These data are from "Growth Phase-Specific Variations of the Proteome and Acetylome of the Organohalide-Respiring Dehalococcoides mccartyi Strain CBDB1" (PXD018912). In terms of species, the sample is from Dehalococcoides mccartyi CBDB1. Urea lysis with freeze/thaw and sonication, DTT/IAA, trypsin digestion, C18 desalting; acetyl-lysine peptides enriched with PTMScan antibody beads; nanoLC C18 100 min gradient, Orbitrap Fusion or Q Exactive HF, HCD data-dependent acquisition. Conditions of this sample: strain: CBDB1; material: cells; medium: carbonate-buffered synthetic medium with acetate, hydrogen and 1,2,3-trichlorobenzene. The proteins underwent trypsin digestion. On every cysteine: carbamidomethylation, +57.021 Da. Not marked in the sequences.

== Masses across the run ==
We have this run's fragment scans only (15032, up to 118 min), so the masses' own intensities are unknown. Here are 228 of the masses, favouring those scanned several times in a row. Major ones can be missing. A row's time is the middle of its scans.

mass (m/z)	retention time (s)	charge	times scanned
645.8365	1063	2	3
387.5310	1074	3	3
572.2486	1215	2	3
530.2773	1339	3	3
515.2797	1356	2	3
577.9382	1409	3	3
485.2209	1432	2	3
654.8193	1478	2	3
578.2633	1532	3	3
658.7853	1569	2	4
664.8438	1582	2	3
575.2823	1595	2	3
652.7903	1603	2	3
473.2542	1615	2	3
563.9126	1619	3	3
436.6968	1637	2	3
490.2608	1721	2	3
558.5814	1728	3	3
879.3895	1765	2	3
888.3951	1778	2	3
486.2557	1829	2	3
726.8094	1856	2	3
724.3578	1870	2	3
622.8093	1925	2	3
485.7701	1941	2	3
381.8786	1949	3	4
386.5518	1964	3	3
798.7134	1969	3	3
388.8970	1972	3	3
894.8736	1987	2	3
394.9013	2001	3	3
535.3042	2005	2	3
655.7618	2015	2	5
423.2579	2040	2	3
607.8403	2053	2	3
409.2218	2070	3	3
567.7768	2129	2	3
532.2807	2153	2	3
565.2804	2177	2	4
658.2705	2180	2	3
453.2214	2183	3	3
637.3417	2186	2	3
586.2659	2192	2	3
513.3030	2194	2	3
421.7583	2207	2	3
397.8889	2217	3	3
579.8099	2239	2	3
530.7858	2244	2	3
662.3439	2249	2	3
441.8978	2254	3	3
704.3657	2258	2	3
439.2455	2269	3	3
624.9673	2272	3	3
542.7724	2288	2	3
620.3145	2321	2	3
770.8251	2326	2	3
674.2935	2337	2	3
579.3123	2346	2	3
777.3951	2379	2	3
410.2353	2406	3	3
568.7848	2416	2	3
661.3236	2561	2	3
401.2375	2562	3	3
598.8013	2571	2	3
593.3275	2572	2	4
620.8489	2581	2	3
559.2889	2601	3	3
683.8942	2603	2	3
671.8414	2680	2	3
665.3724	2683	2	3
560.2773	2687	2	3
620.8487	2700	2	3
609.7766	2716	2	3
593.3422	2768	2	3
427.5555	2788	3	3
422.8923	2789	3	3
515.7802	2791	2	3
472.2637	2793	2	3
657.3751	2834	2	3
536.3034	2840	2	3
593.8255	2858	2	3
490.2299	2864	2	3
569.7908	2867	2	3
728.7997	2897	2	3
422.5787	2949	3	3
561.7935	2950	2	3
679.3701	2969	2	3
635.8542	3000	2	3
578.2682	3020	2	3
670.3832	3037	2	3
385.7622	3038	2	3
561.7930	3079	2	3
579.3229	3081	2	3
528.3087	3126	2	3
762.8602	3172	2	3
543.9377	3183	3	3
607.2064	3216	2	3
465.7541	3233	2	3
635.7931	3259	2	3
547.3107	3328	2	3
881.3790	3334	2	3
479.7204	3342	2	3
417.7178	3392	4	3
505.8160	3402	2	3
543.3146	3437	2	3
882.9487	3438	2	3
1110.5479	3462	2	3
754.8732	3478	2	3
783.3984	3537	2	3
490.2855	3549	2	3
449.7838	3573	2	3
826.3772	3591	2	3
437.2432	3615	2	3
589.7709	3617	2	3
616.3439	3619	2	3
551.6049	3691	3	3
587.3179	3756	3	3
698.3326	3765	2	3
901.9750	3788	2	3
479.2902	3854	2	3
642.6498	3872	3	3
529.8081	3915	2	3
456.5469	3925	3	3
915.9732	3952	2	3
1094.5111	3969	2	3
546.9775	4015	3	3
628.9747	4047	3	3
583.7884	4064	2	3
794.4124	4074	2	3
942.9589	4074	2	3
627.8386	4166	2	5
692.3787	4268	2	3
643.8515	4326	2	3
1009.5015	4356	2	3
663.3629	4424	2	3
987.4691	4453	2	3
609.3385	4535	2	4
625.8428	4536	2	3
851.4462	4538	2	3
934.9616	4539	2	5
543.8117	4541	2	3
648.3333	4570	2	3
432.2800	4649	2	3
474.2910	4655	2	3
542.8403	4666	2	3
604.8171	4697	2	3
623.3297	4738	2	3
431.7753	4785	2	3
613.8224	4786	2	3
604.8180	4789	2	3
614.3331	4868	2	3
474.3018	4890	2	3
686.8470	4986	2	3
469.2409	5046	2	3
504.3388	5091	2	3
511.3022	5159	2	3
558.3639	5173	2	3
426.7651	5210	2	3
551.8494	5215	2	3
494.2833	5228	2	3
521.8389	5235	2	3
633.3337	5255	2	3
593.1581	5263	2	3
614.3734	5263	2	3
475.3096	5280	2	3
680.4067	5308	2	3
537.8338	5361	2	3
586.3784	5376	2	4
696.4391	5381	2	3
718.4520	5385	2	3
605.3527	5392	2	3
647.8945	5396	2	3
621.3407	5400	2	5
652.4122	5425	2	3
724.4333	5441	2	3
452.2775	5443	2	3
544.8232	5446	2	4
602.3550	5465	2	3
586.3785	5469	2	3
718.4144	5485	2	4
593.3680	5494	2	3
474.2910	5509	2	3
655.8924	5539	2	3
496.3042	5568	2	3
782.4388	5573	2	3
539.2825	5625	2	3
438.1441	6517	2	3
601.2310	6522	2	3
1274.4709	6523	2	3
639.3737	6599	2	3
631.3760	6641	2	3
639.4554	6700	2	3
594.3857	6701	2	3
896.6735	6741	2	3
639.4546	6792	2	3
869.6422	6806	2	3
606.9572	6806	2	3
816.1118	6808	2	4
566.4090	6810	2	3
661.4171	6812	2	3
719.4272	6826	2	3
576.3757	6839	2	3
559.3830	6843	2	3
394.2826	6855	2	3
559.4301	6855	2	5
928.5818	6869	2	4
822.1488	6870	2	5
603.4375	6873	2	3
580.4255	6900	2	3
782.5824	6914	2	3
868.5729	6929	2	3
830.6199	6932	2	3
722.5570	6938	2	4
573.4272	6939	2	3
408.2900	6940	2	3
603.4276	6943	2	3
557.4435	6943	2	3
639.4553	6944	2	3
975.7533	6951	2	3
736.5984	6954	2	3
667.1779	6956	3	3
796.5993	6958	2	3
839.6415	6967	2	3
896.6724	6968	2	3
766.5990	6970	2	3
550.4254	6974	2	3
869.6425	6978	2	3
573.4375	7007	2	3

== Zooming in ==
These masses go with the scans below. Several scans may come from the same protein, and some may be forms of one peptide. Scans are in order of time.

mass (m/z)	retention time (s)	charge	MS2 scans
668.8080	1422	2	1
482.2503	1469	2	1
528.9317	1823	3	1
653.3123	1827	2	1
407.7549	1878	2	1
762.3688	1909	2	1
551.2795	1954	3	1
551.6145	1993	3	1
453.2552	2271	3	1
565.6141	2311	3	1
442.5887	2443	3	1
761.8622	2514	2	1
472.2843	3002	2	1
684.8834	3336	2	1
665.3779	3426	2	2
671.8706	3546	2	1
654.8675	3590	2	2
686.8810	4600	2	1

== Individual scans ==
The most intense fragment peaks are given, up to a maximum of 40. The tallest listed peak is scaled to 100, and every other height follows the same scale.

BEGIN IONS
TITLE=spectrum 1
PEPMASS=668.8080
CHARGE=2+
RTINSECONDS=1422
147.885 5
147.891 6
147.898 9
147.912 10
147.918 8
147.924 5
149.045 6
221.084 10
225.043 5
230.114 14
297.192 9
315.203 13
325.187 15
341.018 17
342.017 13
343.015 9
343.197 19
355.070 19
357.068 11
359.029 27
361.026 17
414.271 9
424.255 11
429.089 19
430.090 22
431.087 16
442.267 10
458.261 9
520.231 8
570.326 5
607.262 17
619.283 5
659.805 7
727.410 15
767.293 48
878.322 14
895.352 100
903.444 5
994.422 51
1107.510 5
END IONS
Top hit: AGTLVQCSGCQR, 0.99
Source protein: CT398-like coiled coil hairpin domain-containing protein (cbdbA298, A0A916NU91)
Ions assigned:
| m/z | ion |
|---|---|
| 230.11 | b3 |
| 315.20 | a4 |
| 325.19 | b4-H2O |
| 343.20 | b4 |
| 414.27 | a5 |
| 424.26 | b5-H2O |
| 442.27 | b5 |
| 520.23 | y4 |
| 570.33 | b6 |
| 607.26 | y5 |
| 659.81 | parent-H2O++ |
| 767.29 | y6 |
| 878.32 | y7-NH3 |
| 895.35 | y7 |
| 994.42 | y8 |
| 1107.51 | y9 |

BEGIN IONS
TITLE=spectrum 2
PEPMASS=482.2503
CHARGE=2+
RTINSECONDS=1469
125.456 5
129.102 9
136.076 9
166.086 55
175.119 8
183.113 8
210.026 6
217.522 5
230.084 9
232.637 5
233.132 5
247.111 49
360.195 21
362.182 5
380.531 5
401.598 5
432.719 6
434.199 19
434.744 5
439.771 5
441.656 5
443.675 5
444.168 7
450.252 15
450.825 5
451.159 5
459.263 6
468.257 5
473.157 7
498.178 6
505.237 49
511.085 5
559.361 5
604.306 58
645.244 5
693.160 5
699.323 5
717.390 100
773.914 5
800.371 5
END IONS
Top hit: VM[+15.9949]IVAGSDR, 0.99
Source protein: Bifunctional NAD(P)H-hydrate repair enzyme (nnrD, A0A916KLV6)
Ions assigned:
| m/z | ion |
|---|---|
| 175.12 | y1 |
| 183.11 | b2-CH4SO |
| 247.11 | b2 |
| 360.20 | b3 |
| 432.72 | y8++ |
| 434.20 | y4 |
| 450.25 | parent-CH4SO++ |
| 459.26 | b4 |
| 505.24 | y5 |
| 604.31 | y6 |
| 717.39 | y7 |

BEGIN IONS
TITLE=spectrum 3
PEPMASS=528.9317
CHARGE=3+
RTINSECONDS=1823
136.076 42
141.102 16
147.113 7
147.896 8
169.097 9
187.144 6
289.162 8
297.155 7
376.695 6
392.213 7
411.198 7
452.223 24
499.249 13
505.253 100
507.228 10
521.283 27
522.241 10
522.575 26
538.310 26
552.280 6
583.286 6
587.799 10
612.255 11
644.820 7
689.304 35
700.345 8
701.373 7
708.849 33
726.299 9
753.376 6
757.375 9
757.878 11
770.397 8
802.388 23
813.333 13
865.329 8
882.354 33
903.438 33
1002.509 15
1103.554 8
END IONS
Top hit: APGANATVTICHSGTK, 0.99
Source protein: Bifunctional protein FolD (folD, Q3ZX43) (or a close relative)
Ions assigned:
| m/z | ion |
|---|---|
| 141.10 | a2 |
| 147.11 | y1 |
| 169.10 | b2 |
| 297.16 | b4 |
| 392.21 | y4 |
| 411.20 | b5 |
| 452.22 | y8++ |
| 505.25 | y15+++ |
| 552.28 | y10++ |
| 583.29 | b7 |
| 587.80 | y11++ |
| 644.82 | y12++ |
| 689.30 | y6 |
| 708.85 | y14++ |
| 757.38 | y15++ |
| 757.88 | y15++ 13C |
| 802.39 | y7 |
| 903.44 | y8 |
| 1002.51 | y9 |
| 1103.55 | y10 |

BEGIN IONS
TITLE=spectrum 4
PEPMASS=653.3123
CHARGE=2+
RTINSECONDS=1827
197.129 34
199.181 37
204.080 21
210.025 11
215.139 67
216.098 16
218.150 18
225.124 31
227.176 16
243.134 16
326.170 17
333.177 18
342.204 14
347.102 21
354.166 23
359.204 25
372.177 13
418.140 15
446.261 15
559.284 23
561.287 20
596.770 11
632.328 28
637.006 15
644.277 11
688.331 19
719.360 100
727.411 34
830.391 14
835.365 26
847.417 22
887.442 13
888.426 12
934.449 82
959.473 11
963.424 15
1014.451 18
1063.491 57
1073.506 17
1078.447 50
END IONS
Top hit: ELESQSADLDAK, 0.99
Source protein: CT398-like coiled coil hairpin domain-containing protein (cbdbA298, A0A916NU91)
Ions assigned:
| m/z | ion |
|---|---|
| 215.14 | a2 |
| 216.10 | internal SQ |
| 218.15 | y2 |
| 225.12 | b2-H2O |
| 243.13 | b2 |
| 333.18 | y3 |
| 354.17 | b3-H2O |
| 372.18 | b3 |
| 446.26 | y4 |
| 561.29 | y5 |
| 632.33 | y6 |
| 719.36 | y7 |
| 830.39 | y8-NH3 |
| 847.42 | y8 |
| 934.45 | y9 |
| 1063.49 | y10 |
Looks chimeric with: ILDQM[+15.9949]EAESPR (2+, m/z 652.81): b2 227.18, b3 342.20, y3 359.20, y5 559.28, y6 688.33, y7 835.37, y8 963.42, y9 1078.45

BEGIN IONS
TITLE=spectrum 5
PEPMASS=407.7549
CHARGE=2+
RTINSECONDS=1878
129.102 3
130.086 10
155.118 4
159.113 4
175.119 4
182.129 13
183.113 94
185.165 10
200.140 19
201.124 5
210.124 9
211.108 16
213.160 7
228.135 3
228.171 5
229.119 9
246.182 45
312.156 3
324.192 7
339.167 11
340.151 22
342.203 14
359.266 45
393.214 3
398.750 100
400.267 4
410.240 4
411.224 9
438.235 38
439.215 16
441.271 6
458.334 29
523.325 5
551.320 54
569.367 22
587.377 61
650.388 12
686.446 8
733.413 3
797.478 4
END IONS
Top hit: QVEVLVK, 0.99
Source protein: Small ribosomal subunit protein uS11 (rpsK, Q3ZZP8)
Ions assigned:
| m/z | ion |
|---|---|
| 129.10 | y1-H2O |
| 130.09 | y1-NH3 |
| 185.17 | internal VL-CO |
| 200.14 | a2 |
| 201.12 | internal VE-CO |
| 210.12 | b2-H2O |
| 211.11 | b2-NH3 |
| 213.16 | internal VL |
| 228.14 | b2 |
| 228.17 | y2-H2O |
| 229.12 | internal VE |
| 246.18 | y2 |
| 324.19 | internal EVL-H2O |
| 339.17 | b3-H2O |
| 340.15 | b3-NH3 |
| 342.20 | internal EVL |
| 359.27 | y3 |
| 398.75 | parent-H2O++ |
| 438.24 | b4-H2O |
| 439.22 | b4-NH3 |
| 441.27 | internal VEVL |
| 458.33 | y4 |
| 551.32 | b5-H2O |
| 569.37 | y5-H2O |
| 587.38 | y5 |
| 650.39 | b6-H2O |
| 686.45 | y6 |

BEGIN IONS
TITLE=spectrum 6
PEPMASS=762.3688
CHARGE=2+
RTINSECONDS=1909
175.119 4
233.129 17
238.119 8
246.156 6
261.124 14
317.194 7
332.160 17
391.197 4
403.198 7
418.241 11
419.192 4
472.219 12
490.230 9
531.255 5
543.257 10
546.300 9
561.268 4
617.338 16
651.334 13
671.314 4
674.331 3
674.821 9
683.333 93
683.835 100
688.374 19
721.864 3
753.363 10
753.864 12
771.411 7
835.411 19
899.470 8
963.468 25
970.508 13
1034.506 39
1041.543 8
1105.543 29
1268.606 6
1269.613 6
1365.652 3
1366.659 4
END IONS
Top hit: GTPYAAQM[+15.9949]AAQTAAR, 0.99
Source protein: Small ribosomal subunit protein uS11 (rpsK, Q3ZZP8)
Ions assigned:
| m/z | ion |
|---|---|
| 175.12 | y1 |
| 233.13 | internal PY-CO |
| 238.12 | b3-H2O |
| 246.16 | y2 |
| 261.12 | internal PY |
| 317.19 | y3 |
| 332.16 | internal PYA |
| 391.20 | a4 |
| 403.20 | internal PYAA |
| 418.24 | y4 |
| 419.19 | b4 |
| 472.22 | b5-H2O |
| 490.23 | b5 |
| 531.26 | internal PYAAQ |
| 543.26 | b6-H2O |
| 546.30 | y5 |
| 561.27 | b6 |
| 617.34 | y6 |
| 651.33 | y13-CH4SO++ |
| 671.31 | b7-H2O |
| 674.33 | y13-H2O++ |
| 674.82 | y13-NH3++ |
| 683.33 | y13++ |
| 683.84 | y13++ 13C |
| 688.37 | y7 |
| 753.36 | parent-H2O++ |
| 753.86 | parent-H2O++ 13C |
| 771.41 | y8-CH4SO |
| 835.41 | y8 |
| 899.47 | y9-CH4SO |
| 963.47 | y9 |
| 970.51 | y10-CH4SO |
| 1034.51 | y10 |
| 1041.54 | y11-CH4SO |
| 1105.54 | y11 |
| 1268.61 | y12 |
| 1269.61 | y12 13C |
| 1365.65 | y13 |
| 1366.66 | y13 13C |

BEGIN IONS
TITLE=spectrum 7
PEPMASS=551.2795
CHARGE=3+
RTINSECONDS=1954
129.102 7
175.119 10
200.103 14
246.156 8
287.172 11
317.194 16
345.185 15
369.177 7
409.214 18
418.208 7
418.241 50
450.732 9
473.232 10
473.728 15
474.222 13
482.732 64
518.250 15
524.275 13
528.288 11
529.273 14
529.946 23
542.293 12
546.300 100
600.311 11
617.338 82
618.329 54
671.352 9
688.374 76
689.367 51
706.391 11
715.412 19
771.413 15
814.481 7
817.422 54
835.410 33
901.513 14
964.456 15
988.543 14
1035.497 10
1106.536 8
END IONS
Relative to scan 6, the neutral mass is about 128.09 Da heavier. Recurring here: that scan's y1, y2, y3, y4, y5, y6, y7 and y8. Moved by the same mass: that scan's b5 to 618.33 (b6 here), b6 to 689.37 (b7 here).
Top hit: KGTPYAAQM[+15.9949]AAQTAAR, 0.99
Source protein: Small ribosomal subunit protein uS11 (rpsK, Q3ZZP8)
Ions assigned:
| m/z | ion |
|---|---|
| 175.12 | y1 |
| 200.10 | internal AQ |
| 246.16 | y2 |
| 287.17 | b3 |
| 317.19 | y3 |
| 345.19 | b7++ |
| 409.21 | b8++ |
| 418.21 | y8++ |
| 418.24 | y4 |
| 473.23 | y9-H2O++ |
| 473.73 | b9-H2O++ |
| 474.22 | b9-NH3++ |
| 482.73 | b9++ |
| 518.25 | b10++ |
| 528.29 | y5-H2O |
| 529.27 | b5-H2O |
| 529.95 | parent-CH4SO+++ |
| 546.30 | y5 |
| 600.31 | b6-H2O |
| 617.34 | y6 |
| 618.33 | b6 |
| 671.35 | b7-H2O |
| 688.37 | y7 |
| 689.37 | b7 |
| 771.41 | y8-CH4SO |
| 817.42 | b8 |
| 835.41 | y8 |
| 964.46 | b9 |
| 1035.50 | b10 |
| 1106.54 | b11 |

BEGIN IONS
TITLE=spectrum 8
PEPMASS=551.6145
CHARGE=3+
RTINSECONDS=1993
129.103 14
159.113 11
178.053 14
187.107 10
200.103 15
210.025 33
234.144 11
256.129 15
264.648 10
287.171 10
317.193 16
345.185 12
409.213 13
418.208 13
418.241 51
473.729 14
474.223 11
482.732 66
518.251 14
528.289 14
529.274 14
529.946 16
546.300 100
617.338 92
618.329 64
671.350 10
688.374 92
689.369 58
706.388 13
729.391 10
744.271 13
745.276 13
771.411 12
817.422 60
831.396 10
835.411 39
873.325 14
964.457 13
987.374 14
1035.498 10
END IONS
Top hit: KGTPYAAQM[+15.9949]AAQTAAR isolated at M+1, 0.99
Source protein: Small ribosomal subunit protein uS11 (rpsK, Q3ZZP8)
Ions assigned:
| m/z | ion |
|---|---|
| 200.10 | internal AQ |
| 256.13 | internal GTP |
| 264.65 | y5-H2O++ |
| 287.17 | b3 |
| 317.19 | y3 |
| 345.19 | b7++ |
| 409.21 | b8++ |
| 418.21 | y8++ |
| 418.24 | y4 |
| 473.73 | b9-H2O++ |
| 474.22 | b9-NH3++ |
| 482.73 | b9++ |
| 518.25 | b10++ |
| 528.29 | y5-H2O |
| 529.27 | b5-H2O |
| 529.95 | parent-CH4SO+++ |
| 546.30 | y5 |
| 617.34 | y6 |
| 618.33 | b6 |
| 671.35 | b7-H2O |
| 688.37 | y7 |
| 689.37 | b7 |
| 771.41 | y8-CH4SO |
| 817.42 | b8 |
| 835.41 | y8 |
| 964.46 | b9 |
| 1035.50 | b10 |

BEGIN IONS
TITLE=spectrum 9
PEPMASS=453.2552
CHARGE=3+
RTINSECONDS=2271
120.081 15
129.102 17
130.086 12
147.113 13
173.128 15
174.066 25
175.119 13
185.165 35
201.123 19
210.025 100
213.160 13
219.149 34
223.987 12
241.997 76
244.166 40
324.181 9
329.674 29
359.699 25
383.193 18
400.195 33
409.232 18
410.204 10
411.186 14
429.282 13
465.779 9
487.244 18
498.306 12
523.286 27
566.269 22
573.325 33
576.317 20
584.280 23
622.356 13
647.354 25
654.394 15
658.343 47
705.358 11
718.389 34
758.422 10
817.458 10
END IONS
Top hit: QADILVAAM[+15.9949]GKPK, 0.99
Source protein: Bifunctional protein FolD (folD, Q3ZX43)
Ions assigned:
| m/z | ion |
|---|---|
| 129.10 | y1-H2O |
| 130.09 | y1-NH3 |
| 147.11 | y1 |
| 244.17 | y2 |
| 324.18 | y6++ |
| 359.70 | y7++ |
| 409.23 | y8++ |
| 410.20 | b4-H2O |
| 411.19 | b4-NH3 |
| 429.28 | y4 |
| 465.78 | y9++ |
| 523.29 | b5-H2O |
| 576.32 | y5 |
| 622.36 | b6-H2O |
| 647.35 | y6 |
| 654.39 | y7-CH4SO |
| 718.39 | y7 |
| 817.46 | y8 |

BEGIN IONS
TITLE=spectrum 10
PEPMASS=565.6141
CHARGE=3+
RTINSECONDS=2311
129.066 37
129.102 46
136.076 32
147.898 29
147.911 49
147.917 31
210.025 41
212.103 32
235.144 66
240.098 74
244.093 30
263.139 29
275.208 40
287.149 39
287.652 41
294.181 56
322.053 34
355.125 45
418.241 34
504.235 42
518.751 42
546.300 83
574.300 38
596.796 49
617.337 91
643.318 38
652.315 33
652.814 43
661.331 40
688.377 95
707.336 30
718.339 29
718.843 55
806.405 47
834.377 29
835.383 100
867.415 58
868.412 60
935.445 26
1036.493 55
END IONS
Top hit: no reliable match

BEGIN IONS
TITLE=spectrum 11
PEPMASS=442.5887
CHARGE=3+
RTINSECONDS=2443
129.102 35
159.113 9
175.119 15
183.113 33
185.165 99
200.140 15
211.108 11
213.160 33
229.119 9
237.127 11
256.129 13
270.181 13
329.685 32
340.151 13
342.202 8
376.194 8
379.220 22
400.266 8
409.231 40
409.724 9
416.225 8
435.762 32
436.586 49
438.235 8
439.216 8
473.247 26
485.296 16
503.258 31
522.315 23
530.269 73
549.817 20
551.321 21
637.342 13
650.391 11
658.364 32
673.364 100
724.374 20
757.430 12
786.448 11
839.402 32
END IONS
Top hit: QVEVLVKGPGSGR, 0.99
Source protein: Small ribosomal subunit protein uS11 (rpsK, Q3ZZP8)
Ions assigned:
| m/z | ion |
|---|---|
| 175.12 | y1 |
| 185.17 | internal VL-CO |
| 200.14 | a2 |
| 211.11 | b2-NH3 |
| 213.16 | internal VL |
| 229.12 | internal VE |
| 237.13 | y5++ |
| 329.69 | y7++ |
| 340.15 | b3-NH3 |
| 342.20 | internal EVL |
| 376.19 | y4 |
| 379.22 | y8++ |
| 435.76 | y9++ |
| 436.59 | parent-H2O+++ |
| 438.24 | b4-H2O |
| 439.22 | b4-NH3 |
| 473.25 | y5 |
| 485.30 | y10++ |
| 530.27 | y6 |
| 549.82 | y11++ |
| 551.32 | b5-H2O |
| 650.39 | b6-H2O |
| 658.36 | y7 |
| 757.43 | y8 |

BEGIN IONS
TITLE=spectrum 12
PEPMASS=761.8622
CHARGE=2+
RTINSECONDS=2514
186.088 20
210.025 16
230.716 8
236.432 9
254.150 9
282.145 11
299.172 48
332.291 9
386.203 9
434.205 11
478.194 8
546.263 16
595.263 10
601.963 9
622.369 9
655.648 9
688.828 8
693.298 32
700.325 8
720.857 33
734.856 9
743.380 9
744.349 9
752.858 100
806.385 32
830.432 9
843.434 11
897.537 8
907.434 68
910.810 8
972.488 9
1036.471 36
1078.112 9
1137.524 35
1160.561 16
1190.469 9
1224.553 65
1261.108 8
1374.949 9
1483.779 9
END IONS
Top hit: QGISTETLM[+15.9949]ENAGR, 0.99
Source protein: Bifunctional NAD(P)H-hydrate repair enzyme (nnrD, A0A916KLV6)
Ions assigned:
| m/z | ion |
|---|---|
| 186.09 | b2 |
| 282.15 | b3-NH3 |
| 299.17 | b3 |
| 386.20 | b4 |
| 546.26 | y5 |
| 688.83 | y13-H2O++ |
| 693.30 | y6 |
| 700.33 | b7-NH3 |
| 752.86 | parent-H2O++ |
| 806.39 | y7 |
| 830.43 | b8 |
| 843.43 | y8-CH4SO |
| 907.43 | y8 |
| 1036.47 | y9 |
| 1137.52 | y10 |
| 1160.56 | y11-CH4SO |
| 1224.55 | y11 |

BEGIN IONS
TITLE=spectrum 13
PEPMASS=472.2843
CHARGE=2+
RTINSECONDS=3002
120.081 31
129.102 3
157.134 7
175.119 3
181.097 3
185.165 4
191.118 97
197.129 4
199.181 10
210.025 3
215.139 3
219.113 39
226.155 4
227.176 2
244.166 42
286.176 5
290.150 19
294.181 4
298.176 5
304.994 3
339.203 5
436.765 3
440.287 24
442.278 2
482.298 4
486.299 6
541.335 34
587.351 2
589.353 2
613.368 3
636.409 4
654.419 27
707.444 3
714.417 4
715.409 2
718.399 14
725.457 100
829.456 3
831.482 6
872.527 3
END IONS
Top hit: AFAITPVPK, 0.99
Source protein: Bifunctional protein FolD (folD, Q3ZX43) (or a close relative)
Ions assigned:
| m/z | ion |
|---|---|
| 120.08 | immonium F |
| 129.10 | y1-H2O |
| 191.12 | a2 |
| 197.13 | internal PV |
| 215.14 | internal IT |
| 219.11 | b2 |
| 226.16 | y2-H2O |
| 244.17 | y2 |
| 286.18 | internal AIT |
| 290.15 | b3 |
| 294.18 | internal PVP |
| 298.18 | internal TPV |
| 436.77 | y8++ |
| 440.29 | y4 |
| 541.34 | y5 |
| 636.41 | y6-H2O |
| 654.42 | y6 |
| 707.44 | y7-H2O |
| 725.46 | y7 |
| 872.53 | y8 |

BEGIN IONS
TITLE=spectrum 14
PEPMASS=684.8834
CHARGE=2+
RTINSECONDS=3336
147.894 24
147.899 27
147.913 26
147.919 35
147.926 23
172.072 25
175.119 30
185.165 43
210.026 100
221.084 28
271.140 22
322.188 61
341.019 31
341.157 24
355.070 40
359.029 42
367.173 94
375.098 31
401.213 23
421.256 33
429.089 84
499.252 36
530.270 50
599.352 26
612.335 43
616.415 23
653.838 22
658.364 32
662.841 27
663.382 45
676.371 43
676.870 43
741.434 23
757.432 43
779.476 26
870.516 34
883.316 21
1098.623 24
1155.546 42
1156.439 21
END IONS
Against scan 11, the neutral mass is about 43.01 Da heavier. Recurring here: scan 11's y1, y6, y7 and y8.
Top hit: [+43.0058]-QVEVLVKGPGSGR, 0.90
Source protein: Small ribosomal subunit protein uS11 (rpsK, Q3ZZP8)
Ions assigned:
| m/z | ion |
|---|---|
| 172.07 | b1 |
| 175.12 | y1 |
| 271.14 | b2 |
| 499.25 | b4 |
| 530.27 | y6 |
| 599.35 | y12++ |
| 612.34 | b5 |
| 658.36 | y7 |
| 676.37 | parent-NH3++ |
| 676.87 | parent-NH3++ 13C |
| 757.43 | y8 |
| 870.52 | y9 |
| 1098.62 | y11 |

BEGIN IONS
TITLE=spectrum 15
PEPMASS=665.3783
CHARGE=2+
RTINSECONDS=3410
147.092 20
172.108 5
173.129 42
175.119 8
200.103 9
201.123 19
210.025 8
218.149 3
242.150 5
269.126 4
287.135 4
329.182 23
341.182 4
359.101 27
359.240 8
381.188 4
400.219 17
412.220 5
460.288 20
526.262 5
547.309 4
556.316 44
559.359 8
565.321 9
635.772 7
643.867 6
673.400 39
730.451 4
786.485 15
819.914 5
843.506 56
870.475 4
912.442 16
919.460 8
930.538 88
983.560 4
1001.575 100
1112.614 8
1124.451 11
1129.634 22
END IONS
Top hit: SLQASGINVTAIR, 0.99
Source protein: Small ribosomal subunit protein uS11 (rpsK, Q3ZZP8)
Ions assigned:
| m/z | ion |
|---|---|
| 172.11 | internal QA-CO |
| 173.13 | a2 |
| 175.12 | y1 |
| 200.10 | internal QA |
| 201.12 | b2 |
| 242.15 | internal LQ |
| 269.13 | internal QAS-H2O |
| 287.14 | internal QAS |
| 329.18 | b3 |
| 359.24 | y3 |
| 400.22 | b4 |
| 460.29 | y4 |
| 526.26 | b6-H2O |
| 556.32 | y11-H2O++ |
| 559.36 | y5 |
| 565.32 | y11++ |
| 673.40 | y6 |
| 786.49 | y7 |
| 843.51 | y8 |
| 870.48 | b9 |
| 930.54 | y9 |
| 983.56 | y10-H2O |
| 1001.58 | y10 |
| 1112.61 | y11-NH3 |
| 1129.63 | y11 |

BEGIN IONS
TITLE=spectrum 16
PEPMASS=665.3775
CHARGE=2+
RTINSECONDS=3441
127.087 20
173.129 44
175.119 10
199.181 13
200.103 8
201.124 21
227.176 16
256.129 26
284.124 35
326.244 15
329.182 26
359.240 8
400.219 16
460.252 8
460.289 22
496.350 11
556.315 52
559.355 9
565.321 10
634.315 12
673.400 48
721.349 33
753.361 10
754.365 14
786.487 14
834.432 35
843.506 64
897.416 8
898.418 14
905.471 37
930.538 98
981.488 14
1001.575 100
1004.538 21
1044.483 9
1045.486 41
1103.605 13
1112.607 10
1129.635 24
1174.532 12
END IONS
The same precursor as scan 15. Shared peaks include scan 15's y5, y6, y7, y8, y9, y10, y11 and y11++.
Top hit: SLQASGINVTAIR, 0.99
Source protein: Small ribosomal subunit protein uS11 (rpsK, Q3ZZP8)
Ions assigned:
| m/z | ion |
|---|---|
| 173.13 | a2 |
| 175.12 | y1 |
| 200.10 | internal QA |
| 201.12 | b2 |
| 329.18 | b3 |
| 359.24 | y3 |
| 400.22 | b4 |
| 460.29 | y4 |
| 556.32 | y11-H2O++ |
| 559.36 | y5 |
| 565.32 | y11++ |
| 673.40 | y6 |
| 786.49 | y7 |
| 843.51 | y8 |
| 930.54 | y9 |
| 1001.58 | y10 |
| 1112.61 | y11-NH3 |
| 1129.64 | y11 |

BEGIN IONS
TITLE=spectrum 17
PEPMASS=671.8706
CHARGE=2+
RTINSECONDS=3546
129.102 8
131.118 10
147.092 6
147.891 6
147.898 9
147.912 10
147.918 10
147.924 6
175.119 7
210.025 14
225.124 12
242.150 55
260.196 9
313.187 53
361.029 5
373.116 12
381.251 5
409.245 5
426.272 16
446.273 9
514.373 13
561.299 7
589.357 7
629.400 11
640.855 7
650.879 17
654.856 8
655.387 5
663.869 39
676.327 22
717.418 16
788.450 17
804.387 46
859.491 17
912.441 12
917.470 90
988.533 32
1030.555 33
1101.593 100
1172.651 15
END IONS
Top hit: LQAILQDDSALR, 0.99
Source protein: CT398-like coiled coil hairpin domain-containing protein (cbdbA298, A0A916NU91)
Ions assigned:
| m/z | ion |
|---|---|
| 175.12 | y1 |
| 225.12 | b2-NH3 |
| 242.15 | b2 |
| 313.19 | b3 |
| 409.25 | b4-NH3 |
| 426.27 | b4 |
| 446.27 | y4 |
| 561.30 | y5 |
| 676.33 | y6 |
| 804.39 | y7 |
| 917.47 | y8 |
| 1030.56 | y9 |
| 1101.59 | y10 |

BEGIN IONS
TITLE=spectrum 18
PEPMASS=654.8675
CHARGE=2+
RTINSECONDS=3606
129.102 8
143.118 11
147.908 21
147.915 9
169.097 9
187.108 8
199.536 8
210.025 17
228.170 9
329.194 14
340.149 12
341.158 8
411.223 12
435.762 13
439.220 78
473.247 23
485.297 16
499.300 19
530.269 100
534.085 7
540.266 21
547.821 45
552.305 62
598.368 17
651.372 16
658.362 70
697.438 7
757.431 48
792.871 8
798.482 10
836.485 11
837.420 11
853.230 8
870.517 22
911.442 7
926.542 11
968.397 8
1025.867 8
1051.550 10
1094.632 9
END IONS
Against scan 11, this peptide measures about 17.02 Da lighter. Shared peaks include scan 11's y5, y6, y7, y8, y9++ and y10++.
Top hit: [-17.0265]-QVEVLVKGPGSGR, 0.99
Source protein: Small ribosomal subunit protein uS11 (rpsK, Q3ZZP8)
Ions assigned:
| m/z | ion |
|---|---|
| 228.17 | internal VK |
| 340.15 | b3 |
| 411.22 | a4 |
| 435.76 | y9++ |
| 439.22 | b4 |
| 473.25 | y5 |
| 485.30 | y10++ |
| 530.27 | y6 |
| 552.31 | b5 |
| 651.37 | b6 |
| 658.36 | y7 |
| 757.43 | y8 |
| 836.49 | b8 |
| 870.52 | y9 |
Looks chimeric with: DVPAGATVVGIPGR (2+, m/z 654.87): y3 329.19, y5 499.30, y6 598.37, y7 697.44, y8 798.48, y10 926.54, y12 1094.63

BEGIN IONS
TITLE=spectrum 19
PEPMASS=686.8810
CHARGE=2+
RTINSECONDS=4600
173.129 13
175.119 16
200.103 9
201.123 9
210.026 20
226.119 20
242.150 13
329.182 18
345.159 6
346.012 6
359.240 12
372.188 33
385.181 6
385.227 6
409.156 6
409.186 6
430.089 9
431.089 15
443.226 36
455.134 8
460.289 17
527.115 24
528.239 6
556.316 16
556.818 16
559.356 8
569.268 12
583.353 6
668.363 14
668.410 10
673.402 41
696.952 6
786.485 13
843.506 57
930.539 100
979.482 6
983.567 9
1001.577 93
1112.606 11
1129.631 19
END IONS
Relative to scan 15, the neutral mass is about 43.01 Da heavier. The peaks in common include scan 15's y4, y5, y6, y7, y8, y9, y10 and y11. Moved by the same mass: scan 15's b3 to 372.19, b4 to 443.23.
Top hit: [+43.0058]-SLQASGINVTAIR, 0.90
Source protein: Small ribosomal subunit protein uS11 (rpsK, Q3ZZP8)
Ions assigned:
| m/z | ion |
|---|---|
| 173.13 | internal VT-CO |
| 175.12 | y1 |
| 200.10 | internal QA |
| 201.12 | internal VT |
| 226.12 | b2-H2O |
| 242.15 | internal LQ |
| 329.18 | internal ASGI |
| 359.24 | y3 |
| 372.19 | b3 |
| 443.23 | b4 |
| 460.29 | y4 |
| 556.32 | y11-H2O++ |
| 556.82 | y11-H2O++ 13C |
| 559.36 | y5 |
| 569.27 | b6-H2O |
| 673.40 | y6 |
| 786.49 | y7 |
| 843.51 | y8 |
| 930.54 | y9 |
| 983.57 | y10-H2O |
| 1001.58 | y10 |
| 1112.61 | y11-NH3 |
| 1129.63 | y11 |

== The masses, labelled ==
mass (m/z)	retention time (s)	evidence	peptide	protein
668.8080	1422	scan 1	AGTLVQCSGCQR	cbdbA298
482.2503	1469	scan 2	VM[+15.9949]IVAGSDR	nnrD
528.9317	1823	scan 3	APGANATVTICHSGTK	folD (or a close relative)
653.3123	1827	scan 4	ELESQSADLDAK	cbdbA298
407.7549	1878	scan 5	QVEVLVK	rpsK
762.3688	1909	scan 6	GTPYAAQM[+15.9949]AAQTAAR	rpsK
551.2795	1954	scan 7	KGTPYAAQM[+15.9949]AAQTAAR	rpsK
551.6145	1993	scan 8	KGTPYAAQM[+15.9949]AAQTAAR isolated at M+1	rpsK
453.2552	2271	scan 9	QADILVAAM[+15.9949]GKPK	folD
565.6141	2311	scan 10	no label	-
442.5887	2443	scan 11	QVEVLVKGPGSGR	rpsK
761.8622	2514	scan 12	QGISTETLM[+15.9949]ENAGR	nnrD
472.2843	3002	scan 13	AFAITPVPK	folD (or a close relative)
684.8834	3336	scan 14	[+43.0058]-QVEVLVKGPGSGR	rpsK
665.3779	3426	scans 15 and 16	SLQASGINVTAIR	rpsK
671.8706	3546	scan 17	LQAILQDDSALR	cbdbA298
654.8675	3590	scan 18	[-17.0265]-QVEVLVKGPGSGR	rpsK
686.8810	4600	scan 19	[+43.0058]-SLQASGINVTAIR	rpsK

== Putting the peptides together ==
- Scans 1, 4 and 17: 3 peptides of CT398-like coiled coil hairpin domain-containing protein (cbdbA298, A0A916NU91). These scans cover residues 27-38, 60-71 and 215-226 of its 231 residues.
- Scans 2 and 12: 2 peptides of Bifunctional NAD(P)H-hydrate repair enzyme (nnrD, A0A916KLV6). These scans cover residues 19-32 and 247-255 of its 512 residues.
- Scans 3, 9 and 13: 3 peptides of Bifunctional protein FolD (folD, Q3ZX43). These scans cover residues 183-198, 206-218 and 262-270 of its 296 residues. 2 of the peptides could also come from a close relative.
- Scans 5, 6, 7, 8, 11, 14, 15, 16, 18 and 19: 5 peptides of Small ribosomal subunit protein uS11 (rpsK, Q3ZZP8). These scans cover residues 58-73, 82-94 and 100-112 of its 130 residues.